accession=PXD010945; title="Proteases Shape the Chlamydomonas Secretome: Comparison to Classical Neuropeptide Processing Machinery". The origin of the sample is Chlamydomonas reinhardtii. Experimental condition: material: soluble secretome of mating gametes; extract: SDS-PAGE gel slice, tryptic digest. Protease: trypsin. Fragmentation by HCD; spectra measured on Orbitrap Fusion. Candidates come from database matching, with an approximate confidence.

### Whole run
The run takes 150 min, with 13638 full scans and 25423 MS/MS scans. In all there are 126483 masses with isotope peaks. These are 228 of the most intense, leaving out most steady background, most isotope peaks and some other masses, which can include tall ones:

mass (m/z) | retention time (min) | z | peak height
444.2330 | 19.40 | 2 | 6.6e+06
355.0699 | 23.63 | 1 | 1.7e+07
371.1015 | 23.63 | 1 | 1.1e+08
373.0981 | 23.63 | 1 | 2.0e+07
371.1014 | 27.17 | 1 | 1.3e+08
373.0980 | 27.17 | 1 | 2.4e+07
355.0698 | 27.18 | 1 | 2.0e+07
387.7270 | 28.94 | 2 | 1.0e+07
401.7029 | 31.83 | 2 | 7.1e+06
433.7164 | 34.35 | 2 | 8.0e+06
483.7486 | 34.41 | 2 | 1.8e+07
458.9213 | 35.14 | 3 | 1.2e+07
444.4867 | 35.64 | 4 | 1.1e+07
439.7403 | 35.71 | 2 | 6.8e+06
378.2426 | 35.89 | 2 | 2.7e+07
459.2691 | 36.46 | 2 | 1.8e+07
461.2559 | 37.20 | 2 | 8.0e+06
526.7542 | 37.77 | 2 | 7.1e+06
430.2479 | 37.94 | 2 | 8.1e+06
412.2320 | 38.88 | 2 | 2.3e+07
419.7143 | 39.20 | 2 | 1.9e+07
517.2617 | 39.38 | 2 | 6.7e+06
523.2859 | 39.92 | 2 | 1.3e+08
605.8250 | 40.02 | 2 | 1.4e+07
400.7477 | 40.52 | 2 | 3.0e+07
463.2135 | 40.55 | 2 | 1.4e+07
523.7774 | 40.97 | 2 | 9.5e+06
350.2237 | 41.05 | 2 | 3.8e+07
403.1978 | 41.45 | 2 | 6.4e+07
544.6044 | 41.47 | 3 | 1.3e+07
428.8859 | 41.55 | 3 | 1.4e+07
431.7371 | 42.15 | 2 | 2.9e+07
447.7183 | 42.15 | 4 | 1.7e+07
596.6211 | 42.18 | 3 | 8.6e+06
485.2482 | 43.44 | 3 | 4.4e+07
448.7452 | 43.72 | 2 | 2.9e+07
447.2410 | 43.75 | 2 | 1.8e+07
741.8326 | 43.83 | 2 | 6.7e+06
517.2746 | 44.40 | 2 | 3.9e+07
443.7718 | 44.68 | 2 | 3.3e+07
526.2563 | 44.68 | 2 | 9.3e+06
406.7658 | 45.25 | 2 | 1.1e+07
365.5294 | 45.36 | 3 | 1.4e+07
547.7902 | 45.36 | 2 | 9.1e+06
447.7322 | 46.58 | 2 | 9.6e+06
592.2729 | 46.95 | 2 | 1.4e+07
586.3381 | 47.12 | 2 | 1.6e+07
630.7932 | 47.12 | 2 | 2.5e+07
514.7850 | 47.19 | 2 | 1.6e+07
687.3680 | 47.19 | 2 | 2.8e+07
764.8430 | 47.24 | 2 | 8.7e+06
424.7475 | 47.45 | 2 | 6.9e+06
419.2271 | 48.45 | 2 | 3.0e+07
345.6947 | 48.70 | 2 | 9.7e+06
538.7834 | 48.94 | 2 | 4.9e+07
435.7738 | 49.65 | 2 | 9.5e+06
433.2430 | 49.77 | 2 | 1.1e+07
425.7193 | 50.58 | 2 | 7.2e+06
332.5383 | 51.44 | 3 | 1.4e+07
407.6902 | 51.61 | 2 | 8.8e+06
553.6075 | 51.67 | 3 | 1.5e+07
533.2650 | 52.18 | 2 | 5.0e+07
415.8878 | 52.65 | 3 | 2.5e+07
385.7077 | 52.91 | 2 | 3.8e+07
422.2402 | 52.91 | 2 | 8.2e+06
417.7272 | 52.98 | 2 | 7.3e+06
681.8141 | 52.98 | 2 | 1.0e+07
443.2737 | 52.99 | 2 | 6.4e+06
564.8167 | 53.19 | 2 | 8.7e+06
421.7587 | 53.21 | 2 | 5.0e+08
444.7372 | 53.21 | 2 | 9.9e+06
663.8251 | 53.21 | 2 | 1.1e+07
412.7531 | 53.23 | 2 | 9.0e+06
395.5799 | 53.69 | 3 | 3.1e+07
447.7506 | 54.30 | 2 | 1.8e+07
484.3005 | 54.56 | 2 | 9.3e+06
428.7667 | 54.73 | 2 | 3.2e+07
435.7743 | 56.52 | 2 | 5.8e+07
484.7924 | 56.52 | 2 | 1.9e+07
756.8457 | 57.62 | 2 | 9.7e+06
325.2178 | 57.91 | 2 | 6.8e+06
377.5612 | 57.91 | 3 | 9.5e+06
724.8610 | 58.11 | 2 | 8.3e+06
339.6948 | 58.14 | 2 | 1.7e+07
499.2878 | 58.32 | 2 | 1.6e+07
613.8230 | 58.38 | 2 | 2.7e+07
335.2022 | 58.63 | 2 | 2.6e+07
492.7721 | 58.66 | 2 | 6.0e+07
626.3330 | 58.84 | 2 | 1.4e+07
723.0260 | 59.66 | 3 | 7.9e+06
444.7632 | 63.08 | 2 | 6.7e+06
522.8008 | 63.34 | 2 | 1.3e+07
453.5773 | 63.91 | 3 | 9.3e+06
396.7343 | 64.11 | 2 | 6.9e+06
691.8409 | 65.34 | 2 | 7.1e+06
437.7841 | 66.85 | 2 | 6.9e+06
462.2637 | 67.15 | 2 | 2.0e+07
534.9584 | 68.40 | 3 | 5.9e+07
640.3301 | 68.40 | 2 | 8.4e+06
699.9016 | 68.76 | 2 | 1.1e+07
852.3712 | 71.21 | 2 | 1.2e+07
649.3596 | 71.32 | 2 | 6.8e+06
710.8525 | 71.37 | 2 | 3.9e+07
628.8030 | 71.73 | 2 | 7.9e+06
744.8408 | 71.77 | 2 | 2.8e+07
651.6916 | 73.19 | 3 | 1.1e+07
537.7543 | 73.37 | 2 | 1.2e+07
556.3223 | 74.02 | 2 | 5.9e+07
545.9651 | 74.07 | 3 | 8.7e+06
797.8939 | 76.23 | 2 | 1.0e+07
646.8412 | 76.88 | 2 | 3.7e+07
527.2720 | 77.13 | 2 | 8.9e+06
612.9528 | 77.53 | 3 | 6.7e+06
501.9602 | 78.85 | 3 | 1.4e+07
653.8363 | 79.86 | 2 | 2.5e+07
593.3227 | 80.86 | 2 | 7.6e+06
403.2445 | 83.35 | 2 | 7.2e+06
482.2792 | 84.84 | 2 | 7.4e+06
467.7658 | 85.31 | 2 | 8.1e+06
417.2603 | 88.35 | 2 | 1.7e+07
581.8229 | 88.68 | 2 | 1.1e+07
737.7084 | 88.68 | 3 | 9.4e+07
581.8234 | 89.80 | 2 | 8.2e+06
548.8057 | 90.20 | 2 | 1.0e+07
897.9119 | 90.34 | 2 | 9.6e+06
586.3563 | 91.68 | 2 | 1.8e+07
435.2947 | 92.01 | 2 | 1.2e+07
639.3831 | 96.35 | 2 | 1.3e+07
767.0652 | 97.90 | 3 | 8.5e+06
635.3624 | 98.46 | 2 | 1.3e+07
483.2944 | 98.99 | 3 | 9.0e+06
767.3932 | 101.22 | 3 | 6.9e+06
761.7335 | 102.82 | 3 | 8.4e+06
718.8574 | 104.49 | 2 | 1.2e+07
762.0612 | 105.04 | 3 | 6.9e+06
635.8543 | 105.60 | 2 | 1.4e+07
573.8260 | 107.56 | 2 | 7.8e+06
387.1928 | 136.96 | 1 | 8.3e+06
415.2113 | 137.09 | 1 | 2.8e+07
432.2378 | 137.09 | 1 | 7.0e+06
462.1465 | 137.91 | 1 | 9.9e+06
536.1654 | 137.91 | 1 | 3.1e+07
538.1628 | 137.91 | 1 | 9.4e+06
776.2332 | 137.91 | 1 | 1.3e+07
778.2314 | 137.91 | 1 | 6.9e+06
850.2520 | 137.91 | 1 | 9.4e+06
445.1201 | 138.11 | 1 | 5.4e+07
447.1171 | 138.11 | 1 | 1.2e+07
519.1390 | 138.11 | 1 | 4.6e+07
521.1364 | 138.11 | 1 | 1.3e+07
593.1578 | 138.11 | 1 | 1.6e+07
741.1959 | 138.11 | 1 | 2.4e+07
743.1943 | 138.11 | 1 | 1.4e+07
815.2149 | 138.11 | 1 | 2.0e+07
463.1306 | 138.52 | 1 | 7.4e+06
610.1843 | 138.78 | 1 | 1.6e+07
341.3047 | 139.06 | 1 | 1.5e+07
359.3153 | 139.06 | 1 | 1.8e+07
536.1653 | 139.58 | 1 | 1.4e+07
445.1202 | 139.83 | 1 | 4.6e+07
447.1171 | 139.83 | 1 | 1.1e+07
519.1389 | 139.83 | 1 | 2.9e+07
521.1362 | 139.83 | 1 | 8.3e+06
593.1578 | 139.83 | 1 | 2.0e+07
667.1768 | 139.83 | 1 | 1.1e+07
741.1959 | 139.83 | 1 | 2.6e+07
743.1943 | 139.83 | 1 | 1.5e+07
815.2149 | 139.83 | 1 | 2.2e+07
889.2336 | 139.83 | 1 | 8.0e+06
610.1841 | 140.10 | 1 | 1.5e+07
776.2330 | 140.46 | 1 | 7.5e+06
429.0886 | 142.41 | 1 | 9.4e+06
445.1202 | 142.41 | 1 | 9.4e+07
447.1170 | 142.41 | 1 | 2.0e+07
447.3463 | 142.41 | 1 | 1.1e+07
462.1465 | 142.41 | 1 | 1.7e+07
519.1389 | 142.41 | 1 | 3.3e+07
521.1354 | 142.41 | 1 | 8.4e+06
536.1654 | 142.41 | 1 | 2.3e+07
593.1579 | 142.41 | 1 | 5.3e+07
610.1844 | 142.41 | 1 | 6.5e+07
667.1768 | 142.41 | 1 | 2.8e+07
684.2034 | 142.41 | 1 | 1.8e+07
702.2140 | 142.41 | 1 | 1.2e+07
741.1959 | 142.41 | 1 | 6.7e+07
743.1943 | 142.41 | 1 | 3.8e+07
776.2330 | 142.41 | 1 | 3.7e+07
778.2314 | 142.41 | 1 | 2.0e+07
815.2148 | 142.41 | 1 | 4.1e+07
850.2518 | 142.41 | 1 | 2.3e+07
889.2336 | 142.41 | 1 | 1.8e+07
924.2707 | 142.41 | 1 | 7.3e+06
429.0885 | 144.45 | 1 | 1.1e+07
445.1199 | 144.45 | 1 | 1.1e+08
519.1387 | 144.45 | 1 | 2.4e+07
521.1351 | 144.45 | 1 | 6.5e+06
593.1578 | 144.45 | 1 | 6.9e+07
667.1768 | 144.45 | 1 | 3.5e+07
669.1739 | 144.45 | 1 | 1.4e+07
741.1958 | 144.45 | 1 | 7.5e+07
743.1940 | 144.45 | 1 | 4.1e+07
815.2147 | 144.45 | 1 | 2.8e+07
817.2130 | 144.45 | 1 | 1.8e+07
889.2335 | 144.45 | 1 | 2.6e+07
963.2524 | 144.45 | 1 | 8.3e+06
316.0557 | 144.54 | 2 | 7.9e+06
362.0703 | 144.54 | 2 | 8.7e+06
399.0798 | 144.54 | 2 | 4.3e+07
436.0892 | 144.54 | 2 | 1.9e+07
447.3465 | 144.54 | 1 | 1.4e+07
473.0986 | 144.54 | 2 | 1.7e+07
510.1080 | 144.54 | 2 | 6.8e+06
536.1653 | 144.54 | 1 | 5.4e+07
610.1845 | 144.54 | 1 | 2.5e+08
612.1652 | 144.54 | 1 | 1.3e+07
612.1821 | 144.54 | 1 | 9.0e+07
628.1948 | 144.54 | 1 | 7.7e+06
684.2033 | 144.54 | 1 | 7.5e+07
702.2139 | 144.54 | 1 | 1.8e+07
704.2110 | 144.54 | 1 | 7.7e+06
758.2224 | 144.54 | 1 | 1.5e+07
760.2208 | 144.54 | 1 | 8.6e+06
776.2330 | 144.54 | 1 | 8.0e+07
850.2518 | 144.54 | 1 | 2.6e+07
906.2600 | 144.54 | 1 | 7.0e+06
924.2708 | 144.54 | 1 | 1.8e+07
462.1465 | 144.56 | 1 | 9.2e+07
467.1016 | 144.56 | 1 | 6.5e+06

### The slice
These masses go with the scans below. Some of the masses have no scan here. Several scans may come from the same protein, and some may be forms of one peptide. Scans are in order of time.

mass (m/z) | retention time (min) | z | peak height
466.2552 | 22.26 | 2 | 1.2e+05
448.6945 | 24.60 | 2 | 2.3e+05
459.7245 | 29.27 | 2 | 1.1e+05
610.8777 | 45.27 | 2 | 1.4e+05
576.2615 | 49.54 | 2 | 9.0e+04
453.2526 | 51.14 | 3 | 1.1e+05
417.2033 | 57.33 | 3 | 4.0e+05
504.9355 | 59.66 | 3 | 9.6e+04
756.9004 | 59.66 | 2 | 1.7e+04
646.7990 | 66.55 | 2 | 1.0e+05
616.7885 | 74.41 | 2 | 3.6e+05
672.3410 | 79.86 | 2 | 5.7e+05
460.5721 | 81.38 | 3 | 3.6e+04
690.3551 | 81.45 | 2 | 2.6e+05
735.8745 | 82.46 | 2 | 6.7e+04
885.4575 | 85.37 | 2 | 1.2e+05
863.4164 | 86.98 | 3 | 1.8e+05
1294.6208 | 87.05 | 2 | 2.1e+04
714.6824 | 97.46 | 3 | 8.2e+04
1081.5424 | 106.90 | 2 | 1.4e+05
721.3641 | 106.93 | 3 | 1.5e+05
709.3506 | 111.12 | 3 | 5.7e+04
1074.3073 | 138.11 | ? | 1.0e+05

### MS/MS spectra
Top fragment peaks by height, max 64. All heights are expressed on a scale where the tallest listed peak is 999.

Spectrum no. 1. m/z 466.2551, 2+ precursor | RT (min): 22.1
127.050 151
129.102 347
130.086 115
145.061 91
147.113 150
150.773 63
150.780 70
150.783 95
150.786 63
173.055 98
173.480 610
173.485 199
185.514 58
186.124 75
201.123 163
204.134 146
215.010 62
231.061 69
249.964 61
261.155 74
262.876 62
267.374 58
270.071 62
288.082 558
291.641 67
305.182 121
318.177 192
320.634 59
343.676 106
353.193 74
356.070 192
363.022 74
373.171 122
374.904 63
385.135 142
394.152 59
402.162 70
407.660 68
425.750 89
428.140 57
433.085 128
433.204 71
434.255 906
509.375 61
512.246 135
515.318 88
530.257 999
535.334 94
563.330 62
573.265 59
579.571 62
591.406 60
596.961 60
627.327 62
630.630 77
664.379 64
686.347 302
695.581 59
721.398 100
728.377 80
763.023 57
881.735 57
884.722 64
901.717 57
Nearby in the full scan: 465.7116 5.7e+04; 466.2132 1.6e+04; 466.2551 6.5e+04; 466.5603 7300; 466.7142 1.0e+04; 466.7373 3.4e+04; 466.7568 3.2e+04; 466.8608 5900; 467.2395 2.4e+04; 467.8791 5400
Fragment assignments: parent-64(2+) (434.255); y1-18 (129.102); y4-17(2+) (201.123); y1 (147.113); y2 (204.134); y3 (305.182); y1-17 (130.086); b7-64 (721.398); y5 (515.318); b6 (728.377); y2-18 (186.124); b3-64 (353.193); b6-64 (664.379); b5-64 (563.330); b5 (627.327)
Proposed peptides:
#1 (ac)-AM(ox)RPITGK (90%)
Source protein: Uncharacterized protein (CHLRE_12g549852v5, A0A2K3D735)
Probable second peptide in the scan: GDDIPDGNK (2+), giving b2 (173.055); y2 (261.155); b3 (288.082); y3 (318.177); y4 (433.204); y5 (530.257)

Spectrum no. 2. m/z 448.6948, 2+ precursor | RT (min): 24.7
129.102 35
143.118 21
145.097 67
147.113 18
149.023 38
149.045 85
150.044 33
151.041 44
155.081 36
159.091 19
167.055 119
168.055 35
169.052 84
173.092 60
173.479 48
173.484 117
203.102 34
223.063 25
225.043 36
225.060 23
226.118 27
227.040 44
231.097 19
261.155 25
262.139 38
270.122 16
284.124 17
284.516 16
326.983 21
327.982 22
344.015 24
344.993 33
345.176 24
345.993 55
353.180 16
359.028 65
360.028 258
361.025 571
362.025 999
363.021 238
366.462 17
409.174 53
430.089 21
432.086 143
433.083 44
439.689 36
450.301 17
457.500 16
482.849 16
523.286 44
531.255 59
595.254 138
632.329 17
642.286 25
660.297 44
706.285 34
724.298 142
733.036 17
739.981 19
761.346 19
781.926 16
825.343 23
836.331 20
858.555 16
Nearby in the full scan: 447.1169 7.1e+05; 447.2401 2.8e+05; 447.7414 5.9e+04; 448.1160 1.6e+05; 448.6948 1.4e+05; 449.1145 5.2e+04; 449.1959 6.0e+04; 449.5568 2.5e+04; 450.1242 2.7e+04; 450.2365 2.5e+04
Fragment assignments: y5 (724.298); y4 (595.254); a2 (145.097); b2 (173.092); y4-64 (531.255); y3 (409.174); y5-64 (660.297); y2 (262.139); parent-18(2+) (439.689); b2-18 (155.081); y1-18 (129.102); y5-18 (706.285); y3-64 (345.176); y6 (825.343); y6-64 (761.346); immonium W (159.091); y1 (147.113); b3-18 (284.124)
Proposed peptides:
#1 ATEWM(ox)DK (99%)
Source protein: Uncharacterized protein (CHLRE_05g233050v5, A8JG73)

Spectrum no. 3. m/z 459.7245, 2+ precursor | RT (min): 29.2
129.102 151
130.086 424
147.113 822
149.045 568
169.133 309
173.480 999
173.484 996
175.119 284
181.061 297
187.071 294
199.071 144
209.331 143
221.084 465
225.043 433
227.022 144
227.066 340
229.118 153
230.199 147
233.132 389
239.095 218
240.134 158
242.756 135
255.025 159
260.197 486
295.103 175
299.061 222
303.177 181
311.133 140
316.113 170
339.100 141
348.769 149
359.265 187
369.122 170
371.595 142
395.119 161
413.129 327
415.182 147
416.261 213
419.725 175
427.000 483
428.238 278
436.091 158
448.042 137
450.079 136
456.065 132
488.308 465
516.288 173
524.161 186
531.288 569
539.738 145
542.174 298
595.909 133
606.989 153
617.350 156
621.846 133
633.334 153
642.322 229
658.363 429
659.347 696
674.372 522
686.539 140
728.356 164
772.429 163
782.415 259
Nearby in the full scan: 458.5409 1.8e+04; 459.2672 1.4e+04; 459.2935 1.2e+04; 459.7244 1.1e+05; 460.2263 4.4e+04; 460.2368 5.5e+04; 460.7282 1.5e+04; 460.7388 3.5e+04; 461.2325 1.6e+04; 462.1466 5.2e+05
Fragment assignments: y1 (147.113); y6 (674.372); y2 (260.197); y4 (488.308); y1-17 (130.086); b2-18 (227.066); b4-18 (413.129); b5-18 (542.174); y3 (359.265); internal GEE (316.113); y5 (617.350); y1-18 (129.102); internal GEEV (415.182)
Proposed peptides:
#1 EDGEEVIK (99%)
Source protein: Uncharacterized protein (CHLRE_05g233050v5, A8JG73)

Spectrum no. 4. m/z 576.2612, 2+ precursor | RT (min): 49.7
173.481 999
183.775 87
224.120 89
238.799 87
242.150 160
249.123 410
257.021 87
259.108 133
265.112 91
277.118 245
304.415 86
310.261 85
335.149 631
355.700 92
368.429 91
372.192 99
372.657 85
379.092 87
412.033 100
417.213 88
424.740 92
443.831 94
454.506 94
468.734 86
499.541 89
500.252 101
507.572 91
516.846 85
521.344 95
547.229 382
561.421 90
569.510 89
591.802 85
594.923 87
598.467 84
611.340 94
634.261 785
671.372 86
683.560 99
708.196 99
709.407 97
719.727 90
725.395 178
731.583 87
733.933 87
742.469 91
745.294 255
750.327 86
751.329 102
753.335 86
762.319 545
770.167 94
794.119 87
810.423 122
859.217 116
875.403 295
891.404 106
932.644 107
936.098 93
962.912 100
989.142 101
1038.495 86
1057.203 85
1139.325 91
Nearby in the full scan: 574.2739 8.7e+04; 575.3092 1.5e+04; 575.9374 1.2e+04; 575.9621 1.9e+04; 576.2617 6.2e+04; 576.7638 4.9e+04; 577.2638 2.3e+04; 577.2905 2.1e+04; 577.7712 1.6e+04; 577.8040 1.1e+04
Fragment assignments: y5 (634.261); y2 (335.149); y6 (762.319); a2 (249.123); y4 (547.229); y7 (875.403); y6-17 (745.294); b2 (277.118); internal LQ (242.150); b2-18 (259.108); b4-18 (500.252); b3-18 (372.192); y4-18(2+) (265.112); y6-18(2+) (372.657)
Proposed peptides:
#1 EFLQSPDC(cam)R (99%)
Source protein: NEDD8-activating enzyme E1 catalytic subunit (CHLRE_12g491500v5, A0A2K3D239)

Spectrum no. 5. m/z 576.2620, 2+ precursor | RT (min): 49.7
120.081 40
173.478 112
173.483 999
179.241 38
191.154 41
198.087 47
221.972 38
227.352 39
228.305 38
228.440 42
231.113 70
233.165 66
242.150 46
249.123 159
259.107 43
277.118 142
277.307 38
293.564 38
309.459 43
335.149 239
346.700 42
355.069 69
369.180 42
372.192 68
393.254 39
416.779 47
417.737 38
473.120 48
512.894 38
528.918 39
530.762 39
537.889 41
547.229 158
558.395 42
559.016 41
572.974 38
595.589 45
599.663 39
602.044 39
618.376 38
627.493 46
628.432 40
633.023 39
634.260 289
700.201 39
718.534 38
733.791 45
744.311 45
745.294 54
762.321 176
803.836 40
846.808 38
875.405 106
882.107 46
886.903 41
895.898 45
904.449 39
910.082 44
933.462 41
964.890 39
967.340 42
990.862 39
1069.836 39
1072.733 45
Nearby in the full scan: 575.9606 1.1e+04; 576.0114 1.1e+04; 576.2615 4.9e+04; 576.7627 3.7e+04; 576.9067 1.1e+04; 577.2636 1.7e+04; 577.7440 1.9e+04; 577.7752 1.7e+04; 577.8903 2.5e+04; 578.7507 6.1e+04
The same precursor as scan 4 and at about the same time. The peaks in common include scan 4's b2, y2, y4, y5, y6 and y7.
Fragment assignments: y5 (634.260); y2 (335.149); y6 (762.321); a2 (249.123); y4 (547.229); b2 (277.118); y7 (875.405); b3-18 (372.192); y6-17 (745.294); y6-18 (744.311); b2-18 (259.107); immonium F (120.081)
Proposed peptides:
#1 EFLQSPDC(cam)R (99%)
Source protein: NEDD8-activating enzyme E1 catalytic subunit (CHLRE_12g491500v5, A0A2K3D239)

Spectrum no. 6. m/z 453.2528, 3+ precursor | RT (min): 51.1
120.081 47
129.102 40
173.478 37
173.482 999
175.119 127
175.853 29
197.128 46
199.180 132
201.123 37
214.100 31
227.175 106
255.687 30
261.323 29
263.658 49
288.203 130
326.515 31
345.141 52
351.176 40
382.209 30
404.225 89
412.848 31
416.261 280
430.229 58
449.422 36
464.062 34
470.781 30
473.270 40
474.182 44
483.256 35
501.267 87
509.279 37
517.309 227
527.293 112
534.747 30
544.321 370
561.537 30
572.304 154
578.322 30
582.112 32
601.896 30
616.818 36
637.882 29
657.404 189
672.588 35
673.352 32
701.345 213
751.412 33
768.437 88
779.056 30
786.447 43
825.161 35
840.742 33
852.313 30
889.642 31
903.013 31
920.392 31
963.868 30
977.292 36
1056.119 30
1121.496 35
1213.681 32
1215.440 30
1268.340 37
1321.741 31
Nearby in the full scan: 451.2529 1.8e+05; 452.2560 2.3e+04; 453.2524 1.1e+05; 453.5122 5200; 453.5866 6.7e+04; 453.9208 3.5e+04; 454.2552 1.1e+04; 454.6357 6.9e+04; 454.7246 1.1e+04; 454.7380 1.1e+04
Fragment assignments: y4 (544.321); y3 (416.261); b7 (701.345); y5 (657.404); b6 (572.304); y2 (288.203); y1 (175.119); y4-17 (527.293); y6-18 (768.437); b5 (501.267); b4 (430.229); internal SDAA (345.141); y6 (786.447); a5 (473.270); b7(2+) (351.176); b5-18 (483.256); a7 (673.352)
Proposed peptides:
#1 KVSDAAELQQLR (99%)
Source protein: Uncharacterized protein (CHLRE_12g549852v5, A0A2K3D735)

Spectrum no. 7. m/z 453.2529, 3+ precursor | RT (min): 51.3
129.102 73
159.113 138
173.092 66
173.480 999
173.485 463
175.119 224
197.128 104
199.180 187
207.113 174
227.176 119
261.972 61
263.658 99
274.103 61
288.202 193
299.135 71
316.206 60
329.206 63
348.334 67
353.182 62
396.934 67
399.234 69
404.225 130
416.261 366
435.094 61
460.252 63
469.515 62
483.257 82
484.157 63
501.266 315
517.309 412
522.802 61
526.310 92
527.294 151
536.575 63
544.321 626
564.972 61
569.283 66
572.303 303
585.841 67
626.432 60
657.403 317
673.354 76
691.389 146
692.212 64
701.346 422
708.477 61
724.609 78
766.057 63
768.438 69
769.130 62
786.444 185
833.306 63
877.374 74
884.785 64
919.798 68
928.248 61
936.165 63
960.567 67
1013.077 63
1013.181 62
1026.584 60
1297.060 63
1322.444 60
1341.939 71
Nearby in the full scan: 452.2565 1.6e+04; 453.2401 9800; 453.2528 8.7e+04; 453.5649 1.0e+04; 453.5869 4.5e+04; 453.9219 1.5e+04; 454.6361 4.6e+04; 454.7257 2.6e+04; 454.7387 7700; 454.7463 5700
Same precursor as scan 6 and at about the same time. Shared peaks include that scan's b6, b7, y1, y2, y3, y4, y5 and y6.
Fragment assignments: y4 (544.321); b7 (701.346); y3 (416.261); y5 (657.403); b5 (501.266); b6 (572.303); y1 (175.119); y2 (288.202); y6 (786.444); y4-17 (527.294); y4-18 (526.310); b5-18 (483.257); a7 (673.354); y3-17 (399.234); y6-18 (768.438); y5(2+) (329.206); internal SDA (274.103)
Proposed peptides:
#1 KVSDAAELQQLR (99%)
Source protein: Uncharacterized protein (CHLRE_12g549852v5, A0A2K3D735)

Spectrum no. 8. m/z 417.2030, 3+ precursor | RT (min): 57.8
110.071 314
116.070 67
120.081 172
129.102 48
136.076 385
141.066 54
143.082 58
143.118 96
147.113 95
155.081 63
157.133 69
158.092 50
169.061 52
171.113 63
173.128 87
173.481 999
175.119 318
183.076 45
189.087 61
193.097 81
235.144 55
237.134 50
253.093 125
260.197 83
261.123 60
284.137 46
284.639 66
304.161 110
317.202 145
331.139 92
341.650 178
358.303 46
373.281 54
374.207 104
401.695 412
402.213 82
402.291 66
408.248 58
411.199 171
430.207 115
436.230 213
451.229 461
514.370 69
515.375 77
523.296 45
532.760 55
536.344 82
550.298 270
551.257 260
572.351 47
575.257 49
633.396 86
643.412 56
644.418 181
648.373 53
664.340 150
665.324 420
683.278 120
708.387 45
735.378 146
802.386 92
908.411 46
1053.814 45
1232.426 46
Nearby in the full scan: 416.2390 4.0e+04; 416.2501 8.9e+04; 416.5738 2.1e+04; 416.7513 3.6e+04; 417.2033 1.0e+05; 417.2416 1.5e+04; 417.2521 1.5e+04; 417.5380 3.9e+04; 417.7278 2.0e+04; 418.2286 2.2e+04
Fragment assignments: y3 (451.229); y5 (665.324); y6(2+) (401.695); immonium Y (136.076); y1 (175.119); immonium H (110.071); y4 (550.298); b6-18(2+) (341.650); immonium F (120.081); parent-18(3+) (411.199); internal HD (253.093); b6-17 (683.278); b4-18 (430.207); y2 (304.161); b3-18 (331.139); y6 (802.386); y8(2+) (532.760); b2-17 (169.061); a2 (158.092); internal VH (237.134); b5-18(2+) (284.137)
Proposed peptides:
#1 QGYVHDVFER (99%)
Source protein: FAD-binding FR-type domain-containing protein (CHLRE_01g000350v5, A0A2K3E4N1)

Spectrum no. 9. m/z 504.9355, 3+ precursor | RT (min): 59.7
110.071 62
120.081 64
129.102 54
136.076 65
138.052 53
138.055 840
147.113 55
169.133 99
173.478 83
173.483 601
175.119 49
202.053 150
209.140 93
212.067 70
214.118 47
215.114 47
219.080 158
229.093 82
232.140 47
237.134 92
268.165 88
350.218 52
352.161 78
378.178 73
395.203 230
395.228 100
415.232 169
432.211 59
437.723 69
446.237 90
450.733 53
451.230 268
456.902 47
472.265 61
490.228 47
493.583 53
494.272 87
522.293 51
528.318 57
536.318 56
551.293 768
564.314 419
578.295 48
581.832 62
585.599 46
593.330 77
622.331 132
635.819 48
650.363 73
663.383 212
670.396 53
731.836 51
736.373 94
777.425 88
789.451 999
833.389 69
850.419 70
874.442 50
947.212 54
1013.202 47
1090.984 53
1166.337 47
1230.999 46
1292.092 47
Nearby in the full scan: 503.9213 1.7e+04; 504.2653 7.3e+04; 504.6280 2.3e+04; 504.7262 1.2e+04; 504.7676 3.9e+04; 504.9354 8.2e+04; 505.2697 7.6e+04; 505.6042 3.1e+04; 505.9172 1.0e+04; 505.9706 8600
Fragment assignments: y5 (551.293); b5 (564.314); b4 (451.230); y3 (395.203); b6 (663.383); y6 (622.331); y7 (736.373); a2 (209.140); b2 (237.134); b8(2+) (446.237); b7 (777.425); y4 (494.272); b3 (352.161); y3-17 (378.178); y8 (850.419); y8-17 (833.389); b8-17(2+) (437.723); immonium Y (136.076); immonium H (110.071); a5 (536.318); b8-17 (874.442); y1 (175.119); y2-17 (215.114); y2 (232.140)
Proposed peptides:
#1 HVDVLVNNAGVYGR (99%)
Source protein: Uncharacterized protein (CHLRE_12g549852v5, A0A2K3D735)

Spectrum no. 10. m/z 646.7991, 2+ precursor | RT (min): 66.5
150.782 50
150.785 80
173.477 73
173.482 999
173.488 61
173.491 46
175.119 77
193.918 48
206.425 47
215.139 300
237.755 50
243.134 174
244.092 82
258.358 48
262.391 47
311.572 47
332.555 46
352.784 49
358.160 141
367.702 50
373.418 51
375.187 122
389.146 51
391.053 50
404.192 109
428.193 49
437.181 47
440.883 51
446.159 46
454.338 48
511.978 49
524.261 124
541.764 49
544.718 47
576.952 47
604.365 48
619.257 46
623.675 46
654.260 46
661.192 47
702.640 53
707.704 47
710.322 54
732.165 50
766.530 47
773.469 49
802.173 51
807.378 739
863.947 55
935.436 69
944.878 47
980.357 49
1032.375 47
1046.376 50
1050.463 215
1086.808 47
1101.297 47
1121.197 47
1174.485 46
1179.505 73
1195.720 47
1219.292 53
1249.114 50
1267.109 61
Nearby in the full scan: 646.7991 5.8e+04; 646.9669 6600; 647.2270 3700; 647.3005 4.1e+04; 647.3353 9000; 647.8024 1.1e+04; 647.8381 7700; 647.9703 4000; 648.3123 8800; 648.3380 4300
Fragment assignments: y6 (807.378); a2 (215.139); y8 (1050.463); b2 (243.134); b3 (358.160); y3 (524.261); y6(2+) (404.192); y1 (175.119); y9 (1179.505); y7 (935.436); y5 (710.322)
Proposed peptides:
#1 IEDQPADWYR (99%)
Source protein: NEDD8-activating enzyme E1 catalytic subunit (CHLRE_12g491500v5, A0A2K3D239)

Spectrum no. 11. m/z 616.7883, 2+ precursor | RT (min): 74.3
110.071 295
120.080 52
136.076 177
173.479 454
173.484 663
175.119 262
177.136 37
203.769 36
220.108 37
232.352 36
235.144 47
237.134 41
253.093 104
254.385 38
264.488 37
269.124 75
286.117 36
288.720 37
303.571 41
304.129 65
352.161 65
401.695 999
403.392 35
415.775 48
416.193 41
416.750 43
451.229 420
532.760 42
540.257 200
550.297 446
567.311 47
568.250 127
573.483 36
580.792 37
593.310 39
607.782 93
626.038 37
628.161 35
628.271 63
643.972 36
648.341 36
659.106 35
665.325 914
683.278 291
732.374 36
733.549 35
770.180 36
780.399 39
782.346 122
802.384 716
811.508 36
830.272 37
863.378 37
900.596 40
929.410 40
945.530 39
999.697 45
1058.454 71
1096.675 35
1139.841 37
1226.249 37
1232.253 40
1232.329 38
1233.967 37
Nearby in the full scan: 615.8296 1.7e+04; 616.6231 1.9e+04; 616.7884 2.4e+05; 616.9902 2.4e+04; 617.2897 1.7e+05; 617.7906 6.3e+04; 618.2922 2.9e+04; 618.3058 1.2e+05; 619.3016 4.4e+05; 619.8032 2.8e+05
Compared with scan 8, this peptide measures about 17.03 Da lighter. The peaks in common include that scan's y1, y3, y4, y5, y6, y6(2+) and y8(2+).
Fragment assignments: y6(2+) (401.695); y5 (665.325); y6 (802.384); y4 (550.297); y3 (451.229); immonium H (110.071); b6 (683.278); y1 (175.119); a5 (540.257); immonium Y (136.076); b5 (568.250); b7 (782.346); internal HD (253.093); parent-18(2+) (607.782); b9 (1058.454); a3 (304.129); internal VHD (352.161); immonium F (120.080); y8(2+) (532.760); internal VH (237.134); b8 (929.410)
Proposed peptides:
#1 (pyro)-QGYVHDVFER (99%)
Source protein: FAD-binding FR-type domain-containing protein (CHLRE_01g000350v5, A0A2K3E4N1)

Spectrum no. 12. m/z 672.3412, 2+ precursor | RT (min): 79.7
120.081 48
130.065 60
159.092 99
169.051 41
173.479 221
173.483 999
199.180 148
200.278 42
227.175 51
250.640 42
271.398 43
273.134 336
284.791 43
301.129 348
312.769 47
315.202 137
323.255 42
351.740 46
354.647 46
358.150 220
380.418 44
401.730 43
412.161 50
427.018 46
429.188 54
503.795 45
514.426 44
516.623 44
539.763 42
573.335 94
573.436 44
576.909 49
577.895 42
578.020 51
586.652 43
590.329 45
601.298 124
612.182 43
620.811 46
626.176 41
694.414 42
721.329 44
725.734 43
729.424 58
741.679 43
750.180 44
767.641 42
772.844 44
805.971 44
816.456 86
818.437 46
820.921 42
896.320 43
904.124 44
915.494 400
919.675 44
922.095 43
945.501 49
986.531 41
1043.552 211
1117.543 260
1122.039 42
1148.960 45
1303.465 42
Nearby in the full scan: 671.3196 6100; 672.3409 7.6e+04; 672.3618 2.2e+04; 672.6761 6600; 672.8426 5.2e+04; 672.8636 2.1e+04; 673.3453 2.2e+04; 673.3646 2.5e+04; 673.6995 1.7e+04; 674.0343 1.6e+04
Fragment assignments: y8 (915.494); b2 (301.129); a2 (273.134); b3 (358.150); y10 (1043.552); y3 (315.202); internal PVEFQ (601.298); immonium W (159.092); b4 (429.188); b4-17 (412.161); immonium F (120.081); y7 (818.437); y5 (590.329); y9 (986.531)
Proposed peptides:
#1 NWGAPVEFQPAK (99%)
Source protein: FAD-binding FR-type domain-containing protein (CHLRE_01g000350v5, A0A2K3E4N1)

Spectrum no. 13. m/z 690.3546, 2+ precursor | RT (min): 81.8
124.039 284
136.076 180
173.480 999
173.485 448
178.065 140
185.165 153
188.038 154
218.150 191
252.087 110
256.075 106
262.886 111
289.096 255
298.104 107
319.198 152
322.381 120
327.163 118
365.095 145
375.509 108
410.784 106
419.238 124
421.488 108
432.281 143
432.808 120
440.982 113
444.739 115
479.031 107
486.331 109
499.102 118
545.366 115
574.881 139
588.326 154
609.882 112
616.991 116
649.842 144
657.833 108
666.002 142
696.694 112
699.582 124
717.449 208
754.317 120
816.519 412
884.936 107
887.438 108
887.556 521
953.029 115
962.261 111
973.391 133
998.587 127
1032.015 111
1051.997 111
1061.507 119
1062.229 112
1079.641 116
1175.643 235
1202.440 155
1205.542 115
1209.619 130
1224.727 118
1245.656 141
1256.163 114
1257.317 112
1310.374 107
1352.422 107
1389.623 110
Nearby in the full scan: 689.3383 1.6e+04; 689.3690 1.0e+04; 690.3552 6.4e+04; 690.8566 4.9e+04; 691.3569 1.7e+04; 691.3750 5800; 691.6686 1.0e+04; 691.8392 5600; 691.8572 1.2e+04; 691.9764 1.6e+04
Fragment assignments: y9 (887.556); y8 (816.519); y11 (1175.643); y7 (717.449); y2 (218.150); y11(2+) (588.326); y3 (319.198); b3 (365.095); y4 (432.281); y10-17 (998.587); b10 (1061.507); y5 (545.366)
Proposed peptides:
#1 GM(ox)C(cam)QAVTALLTAK (99%)
Source protein: FAD-binding FR-type domain-containing protein (CHLRE_01g000350v5, A0A2K3E4N1)

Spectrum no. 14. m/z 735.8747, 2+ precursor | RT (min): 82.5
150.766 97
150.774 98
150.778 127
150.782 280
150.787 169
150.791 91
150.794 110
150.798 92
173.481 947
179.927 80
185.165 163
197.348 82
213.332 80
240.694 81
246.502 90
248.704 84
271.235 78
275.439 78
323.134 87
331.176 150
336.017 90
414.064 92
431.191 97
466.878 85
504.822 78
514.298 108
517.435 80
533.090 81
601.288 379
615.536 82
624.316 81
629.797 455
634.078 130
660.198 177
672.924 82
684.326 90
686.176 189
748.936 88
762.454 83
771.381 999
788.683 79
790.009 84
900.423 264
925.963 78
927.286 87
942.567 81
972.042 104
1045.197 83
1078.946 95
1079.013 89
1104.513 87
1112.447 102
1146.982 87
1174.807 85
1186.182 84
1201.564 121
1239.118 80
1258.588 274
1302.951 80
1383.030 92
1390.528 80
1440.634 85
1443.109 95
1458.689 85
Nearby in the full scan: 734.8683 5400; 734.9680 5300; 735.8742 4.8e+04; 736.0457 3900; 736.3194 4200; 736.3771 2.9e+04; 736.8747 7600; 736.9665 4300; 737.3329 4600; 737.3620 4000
Fragment assignments: y6 (771.381); y11(2+) (629.797); y10(2+) (601.288); y11 (1258.588); y7 (900.423); a2 (185.165); y10 (1201.564); y4 (514.298); internal PGFE (431.191); y9 (1104.513)
Proposed peptides:
#1 LVGPGFEPC(cam)PELR (99%)
Source protein: NEDD8-activating enzyme E1 catalytic subunit (CHLRE_12g491500v5, A0A2K3D239)

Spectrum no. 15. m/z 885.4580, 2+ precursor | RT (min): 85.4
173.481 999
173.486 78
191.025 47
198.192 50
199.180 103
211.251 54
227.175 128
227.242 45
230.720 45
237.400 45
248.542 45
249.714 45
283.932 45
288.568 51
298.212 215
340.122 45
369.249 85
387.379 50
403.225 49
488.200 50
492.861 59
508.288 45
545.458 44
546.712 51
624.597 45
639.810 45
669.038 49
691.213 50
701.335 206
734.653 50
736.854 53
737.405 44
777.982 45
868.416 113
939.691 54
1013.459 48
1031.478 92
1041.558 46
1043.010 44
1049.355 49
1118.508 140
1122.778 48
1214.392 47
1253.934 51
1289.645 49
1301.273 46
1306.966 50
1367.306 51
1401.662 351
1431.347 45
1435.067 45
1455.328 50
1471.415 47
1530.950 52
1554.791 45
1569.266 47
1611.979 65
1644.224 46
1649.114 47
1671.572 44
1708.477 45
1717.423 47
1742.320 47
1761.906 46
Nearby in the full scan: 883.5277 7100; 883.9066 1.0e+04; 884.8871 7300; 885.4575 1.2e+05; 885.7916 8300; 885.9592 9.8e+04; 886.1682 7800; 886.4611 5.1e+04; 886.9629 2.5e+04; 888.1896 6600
Fragment assignments: y13 (1401.662); b3 (298.212); y13(2+) (701.335); y10 (1118.508); b2 (227.175); y8 (868.416); a2 (199.180); y9 (1031.478); b4 (369.249); y14(2+) (736.854); y9-18 (1013.459); y4 (508.288)
Proposed peptides:
#1 LLAAPSVSYGSTDLYGR (90%)
Source protein: NEDD8-activating enzyme E1 catalytic subunit (CHLRE_12g491500v5, A0A2K3D239)

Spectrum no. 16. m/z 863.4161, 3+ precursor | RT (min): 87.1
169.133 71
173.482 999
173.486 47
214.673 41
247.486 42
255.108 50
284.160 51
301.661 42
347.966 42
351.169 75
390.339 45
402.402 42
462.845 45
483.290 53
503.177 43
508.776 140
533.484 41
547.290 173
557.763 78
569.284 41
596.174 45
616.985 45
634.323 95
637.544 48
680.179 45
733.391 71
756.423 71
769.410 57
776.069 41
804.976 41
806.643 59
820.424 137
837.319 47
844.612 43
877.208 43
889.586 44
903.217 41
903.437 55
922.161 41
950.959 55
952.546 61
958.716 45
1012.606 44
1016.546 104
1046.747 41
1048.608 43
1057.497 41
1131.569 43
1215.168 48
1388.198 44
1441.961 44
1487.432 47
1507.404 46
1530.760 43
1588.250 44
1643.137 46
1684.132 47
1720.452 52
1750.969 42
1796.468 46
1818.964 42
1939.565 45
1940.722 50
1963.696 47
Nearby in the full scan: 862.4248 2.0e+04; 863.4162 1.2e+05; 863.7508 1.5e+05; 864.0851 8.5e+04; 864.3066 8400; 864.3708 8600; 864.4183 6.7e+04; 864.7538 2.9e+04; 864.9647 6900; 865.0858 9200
Fragment assignments: y5 (547.290); y10(2+) (508.776); y8 (820.424); y10 (1016.546); y6 (634.323); y3 (351.169); y8-64 (756.423); y7 (733.391); y10-64 (952.546); y19-17(2+) (950.959); y5-64 (483.290); internal PVS (284.160); y11 (1131.569); b11 (1057.497)
Proposed peptides:
#1 GAPGSTAELLC(cam)NASAGDPVSVSPVM(ox)GK (90%)
Source protein: FAD-binding FR-type domain-containing protein (CHLRE_01g000350v5, A0A2K3E4N1)

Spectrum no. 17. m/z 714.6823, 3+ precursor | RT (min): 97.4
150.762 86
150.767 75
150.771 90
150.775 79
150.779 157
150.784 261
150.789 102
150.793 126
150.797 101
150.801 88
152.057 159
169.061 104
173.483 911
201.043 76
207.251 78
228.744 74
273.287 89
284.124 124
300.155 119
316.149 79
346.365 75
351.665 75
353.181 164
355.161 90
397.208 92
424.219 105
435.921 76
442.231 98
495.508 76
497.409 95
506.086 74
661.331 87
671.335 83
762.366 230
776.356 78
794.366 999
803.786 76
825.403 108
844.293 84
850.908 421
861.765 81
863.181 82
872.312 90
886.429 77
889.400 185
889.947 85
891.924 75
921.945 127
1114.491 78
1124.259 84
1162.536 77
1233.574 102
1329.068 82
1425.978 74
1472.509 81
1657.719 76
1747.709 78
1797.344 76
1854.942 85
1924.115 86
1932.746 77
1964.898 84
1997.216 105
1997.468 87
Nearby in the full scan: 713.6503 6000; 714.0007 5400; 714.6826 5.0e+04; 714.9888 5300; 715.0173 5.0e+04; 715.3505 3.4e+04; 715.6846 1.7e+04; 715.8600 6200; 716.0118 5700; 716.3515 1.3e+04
Fragment assignments: y16(2+) (794.366); y17(2+) (850.908); y16-64(2+) (762.366); y8 (889.400); b4-18 (353.181); y19(2+) (921.945); internal PAD (284.124); b3 (300.155); y8-64 (825.403); b5-18 (424.219); b2-18 (169.061); y12 (1233.574); b5 (442.231); internal LPAD (397.208); internal PADA (355.161); y19-64(2+) (889.947); y18(2+) (886.429); y11 (1162.536)
Proposed peptides:
#1 EGLAALPADAASSVGAM(ox)LC(cam)GHK (90%)
Source protein: FAD-binding FR-type domain-containing protein (CHLRE_01g000350v5, A0A2K3E4N1)

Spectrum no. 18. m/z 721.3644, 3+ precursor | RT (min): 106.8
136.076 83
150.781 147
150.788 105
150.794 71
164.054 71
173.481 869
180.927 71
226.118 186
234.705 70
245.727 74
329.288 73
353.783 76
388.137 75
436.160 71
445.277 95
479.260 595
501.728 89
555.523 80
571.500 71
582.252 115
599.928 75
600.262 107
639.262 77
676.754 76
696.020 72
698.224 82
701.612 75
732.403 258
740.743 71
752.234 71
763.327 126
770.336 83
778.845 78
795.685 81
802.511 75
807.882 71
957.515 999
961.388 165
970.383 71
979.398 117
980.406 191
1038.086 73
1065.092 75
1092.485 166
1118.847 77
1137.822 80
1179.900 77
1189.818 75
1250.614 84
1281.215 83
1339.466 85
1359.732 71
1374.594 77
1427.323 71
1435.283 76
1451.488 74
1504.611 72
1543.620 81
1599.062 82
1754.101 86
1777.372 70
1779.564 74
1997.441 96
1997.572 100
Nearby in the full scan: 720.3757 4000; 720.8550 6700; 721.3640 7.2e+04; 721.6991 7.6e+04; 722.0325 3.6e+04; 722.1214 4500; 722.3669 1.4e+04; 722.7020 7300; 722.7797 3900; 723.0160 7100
Fragment assignments: y9 (957.515); y9(2+) (479.260); y7 (732.403); b10 (1092.485); b9-18 (961.388); b7 (763.327); b9 (979.398); b6-18 (582.252); b6 (600.262); y5 (445.277); immonium Y (136.076)
Proposed peptides:
#1 NPESTAYSELLPQWTAAGVK (90%)
Source protein: FAD-binding FR-type domain-containing protein (CHLRE_01g000350v5, A0A2K3E4N1)

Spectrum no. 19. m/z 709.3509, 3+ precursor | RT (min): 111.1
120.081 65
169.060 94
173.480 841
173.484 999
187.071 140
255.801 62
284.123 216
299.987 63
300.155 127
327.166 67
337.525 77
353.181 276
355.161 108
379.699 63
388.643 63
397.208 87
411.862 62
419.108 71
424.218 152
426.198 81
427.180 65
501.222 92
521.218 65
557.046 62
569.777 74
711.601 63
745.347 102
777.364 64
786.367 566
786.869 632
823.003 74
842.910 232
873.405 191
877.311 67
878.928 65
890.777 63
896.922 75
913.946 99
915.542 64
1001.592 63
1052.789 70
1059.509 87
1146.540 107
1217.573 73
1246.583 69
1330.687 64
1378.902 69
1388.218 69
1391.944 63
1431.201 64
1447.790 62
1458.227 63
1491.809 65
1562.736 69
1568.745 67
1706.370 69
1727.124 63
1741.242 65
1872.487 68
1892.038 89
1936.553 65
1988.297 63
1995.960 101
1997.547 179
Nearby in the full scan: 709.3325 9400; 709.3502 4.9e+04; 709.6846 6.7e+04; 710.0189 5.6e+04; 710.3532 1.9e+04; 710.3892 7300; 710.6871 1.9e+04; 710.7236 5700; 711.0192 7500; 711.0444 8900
Relative to scan 17, this peptide measures about 15.99 Da lighter. The peaks in common include that scan's b3. Moved by the same mass, divided by the ion's charge: that scan's y8 to 873.405, y11 to 1146.540, y12 to 1217.573, y16(2+) to 786.367, y17(2+) to 842.910.
Fragment assignments: y16(2+) M+1 (786.869); y16(2+) (786.367); b4-18 (353.181); y17(2+) (842.910); internal PAD (284.123); y8 (873.405); b5-18 (424.218); b2 (187.071); b3 (300.155); internal PADA (355.161); y11 (1146.540); y6 (745.347); y19(2+) (913.946); b2-18 (169.060); y4 (501.222); y10 (1059.509); internal LPAD (397.208); internal PADAA (426.198); y12 (1217.573); y16-18(2+) (777.364)
Proposed peptides:
#1 EGLAALPADAASSVGAMLC(cam)GHK (90%)
Source protein: FAD-binding FR-type domain-containing protein (CHLRE_01g000350v5, A0A2K3E4N1)

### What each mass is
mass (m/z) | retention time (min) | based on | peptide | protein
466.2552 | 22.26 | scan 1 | (ac)-AM(ox)RPITGK | Uncharacterized protein (A0A2K3D735)
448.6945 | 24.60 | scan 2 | ATEWM(ox)DK | Uncharacterized protein (A8JG73)
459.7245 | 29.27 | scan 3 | EDGEEVIK | Uncharacterized protein (A8JG73)
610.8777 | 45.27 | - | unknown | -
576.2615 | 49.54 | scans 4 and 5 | EFLQSPDC(cam)R | NEDD8-activating enzyme E1 catalytic subunit (A0A2K3D239)
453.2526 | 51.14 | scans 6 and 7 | KVSDAAELQQLR | Uncharacterized protein (A0A2K3D735)
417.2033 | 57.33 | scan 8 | QGYVHDVFER | FAD-binding FR-type domain-containing protein (A0A2K3E4N1)
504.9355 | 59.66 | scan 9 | HVDVLVNNAGVYGR | Uncharacterized protein (A0A2K3D735)
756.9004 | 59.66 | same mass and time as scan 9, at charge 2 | HVDVLVNNAGVYGR | Uncharacterized protein (A0A2K3D735)
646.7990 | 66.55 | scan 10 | IEDQPADWYR | NEDD8-activating enzyme E1 catalytic subunit (A0A2K3D239)
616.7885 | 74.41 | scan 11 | (pyro)-QGYVHDVFER | FAD-binding FR-type domain-containing protein (A0A2K3E4N1)
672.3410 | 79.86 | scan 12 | NWGAPVEFQPAK | FAD-binding FR-type domain-containing protein (A0A2K3E4N1)
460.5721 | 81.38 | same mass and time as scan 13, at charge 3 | GM(ox)C(cam)QAVTALLTAK | FAD-binding FR-type domain-containing protein (A0A2K3E4N1)
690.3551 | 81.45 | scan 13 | GM(ox)C(cam)QAVTALLTAK | FAD-binding FR-type domain-containing protein (A0A2K3E4N1)
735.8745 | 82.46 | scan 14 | LVGPGFEPC(cam)PELR | NEDD8-activating enzyme E1 catalytic subunit (A0A2K3D239)
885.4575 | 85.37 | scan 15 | LLAAPSVSYGSTDLYGR | NEDD8-activating enzyme E1 catalytic subunit (A0A2K3D239)
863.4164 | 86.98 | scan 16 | GAPGSTAELLC(cam)NASAGDPVSVSPVM(ox)GK | FAD-binding FR-type domain-containing protein (A0A2K3E4N1)
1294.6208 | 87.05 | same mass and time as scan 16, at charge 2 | GAPGSTAELLC(cam)NASAGDPVSVSPVM(ox)GK | FAD-binding FR-type domain-containing protein (A0A2K3E4N1)
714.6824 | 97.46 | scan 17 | EGLAALPADAASSVGAM(ox)LC(cam)GHK | FAD-binding FR-type domain-containing protein (A0A2K3E4N1)
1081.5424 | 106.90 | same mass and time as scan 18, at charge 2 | NPESTAYSELLPQWTAAGVK | FAD-binding FR-type domain-containing protein (A0A2K3E4N1)
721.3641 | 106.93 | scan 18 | NPESTAYSELLPQWTAAGVK | FAD-binding FR-type domain-containing protein (A0A2K3E4N1)
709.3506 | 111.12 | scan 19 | EGLAALPADAASSVGAMLC(cam)GHK | FAD-binding FR-type domain-containing protein (A0A2K3E4N1)
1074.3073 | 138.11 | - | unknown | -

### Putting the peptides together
- Scans 1, 6, 7 and 9: 3 peptides of Uncharacterized protein (CHLRE_12g549852v5, A0A2K3D735). These scans cover residues 2-9, 41-52 and 87-100 of its 263 residues.
- Scans 2 and 3: 2 peptides of Uncharacterized protein (CHLRE_05g233050v5, A8JG73). These scans cover residues 100-106 and 119-126 of its 180 residues.
- Scans 4, 5, 10, 14 and 15: 4 peptides of NEDD8-activating enzyme E1 catalytic subunit (CHLRE_12g491500v5, A0A2K3D239). These scans cover residues 20-41, 118-127 and 365-381 of its 434 residues.
- Scans 8, 11, 12, 13, 16, 17, 18 and 19: 6 peptides of FAD-binding FR-type domain-containing protein (CHLRE_01g000350v5, A0A2K3E4N1). These scans cover residues 182-193, 260-286, 335-354 and 364-408 of its 419 residues.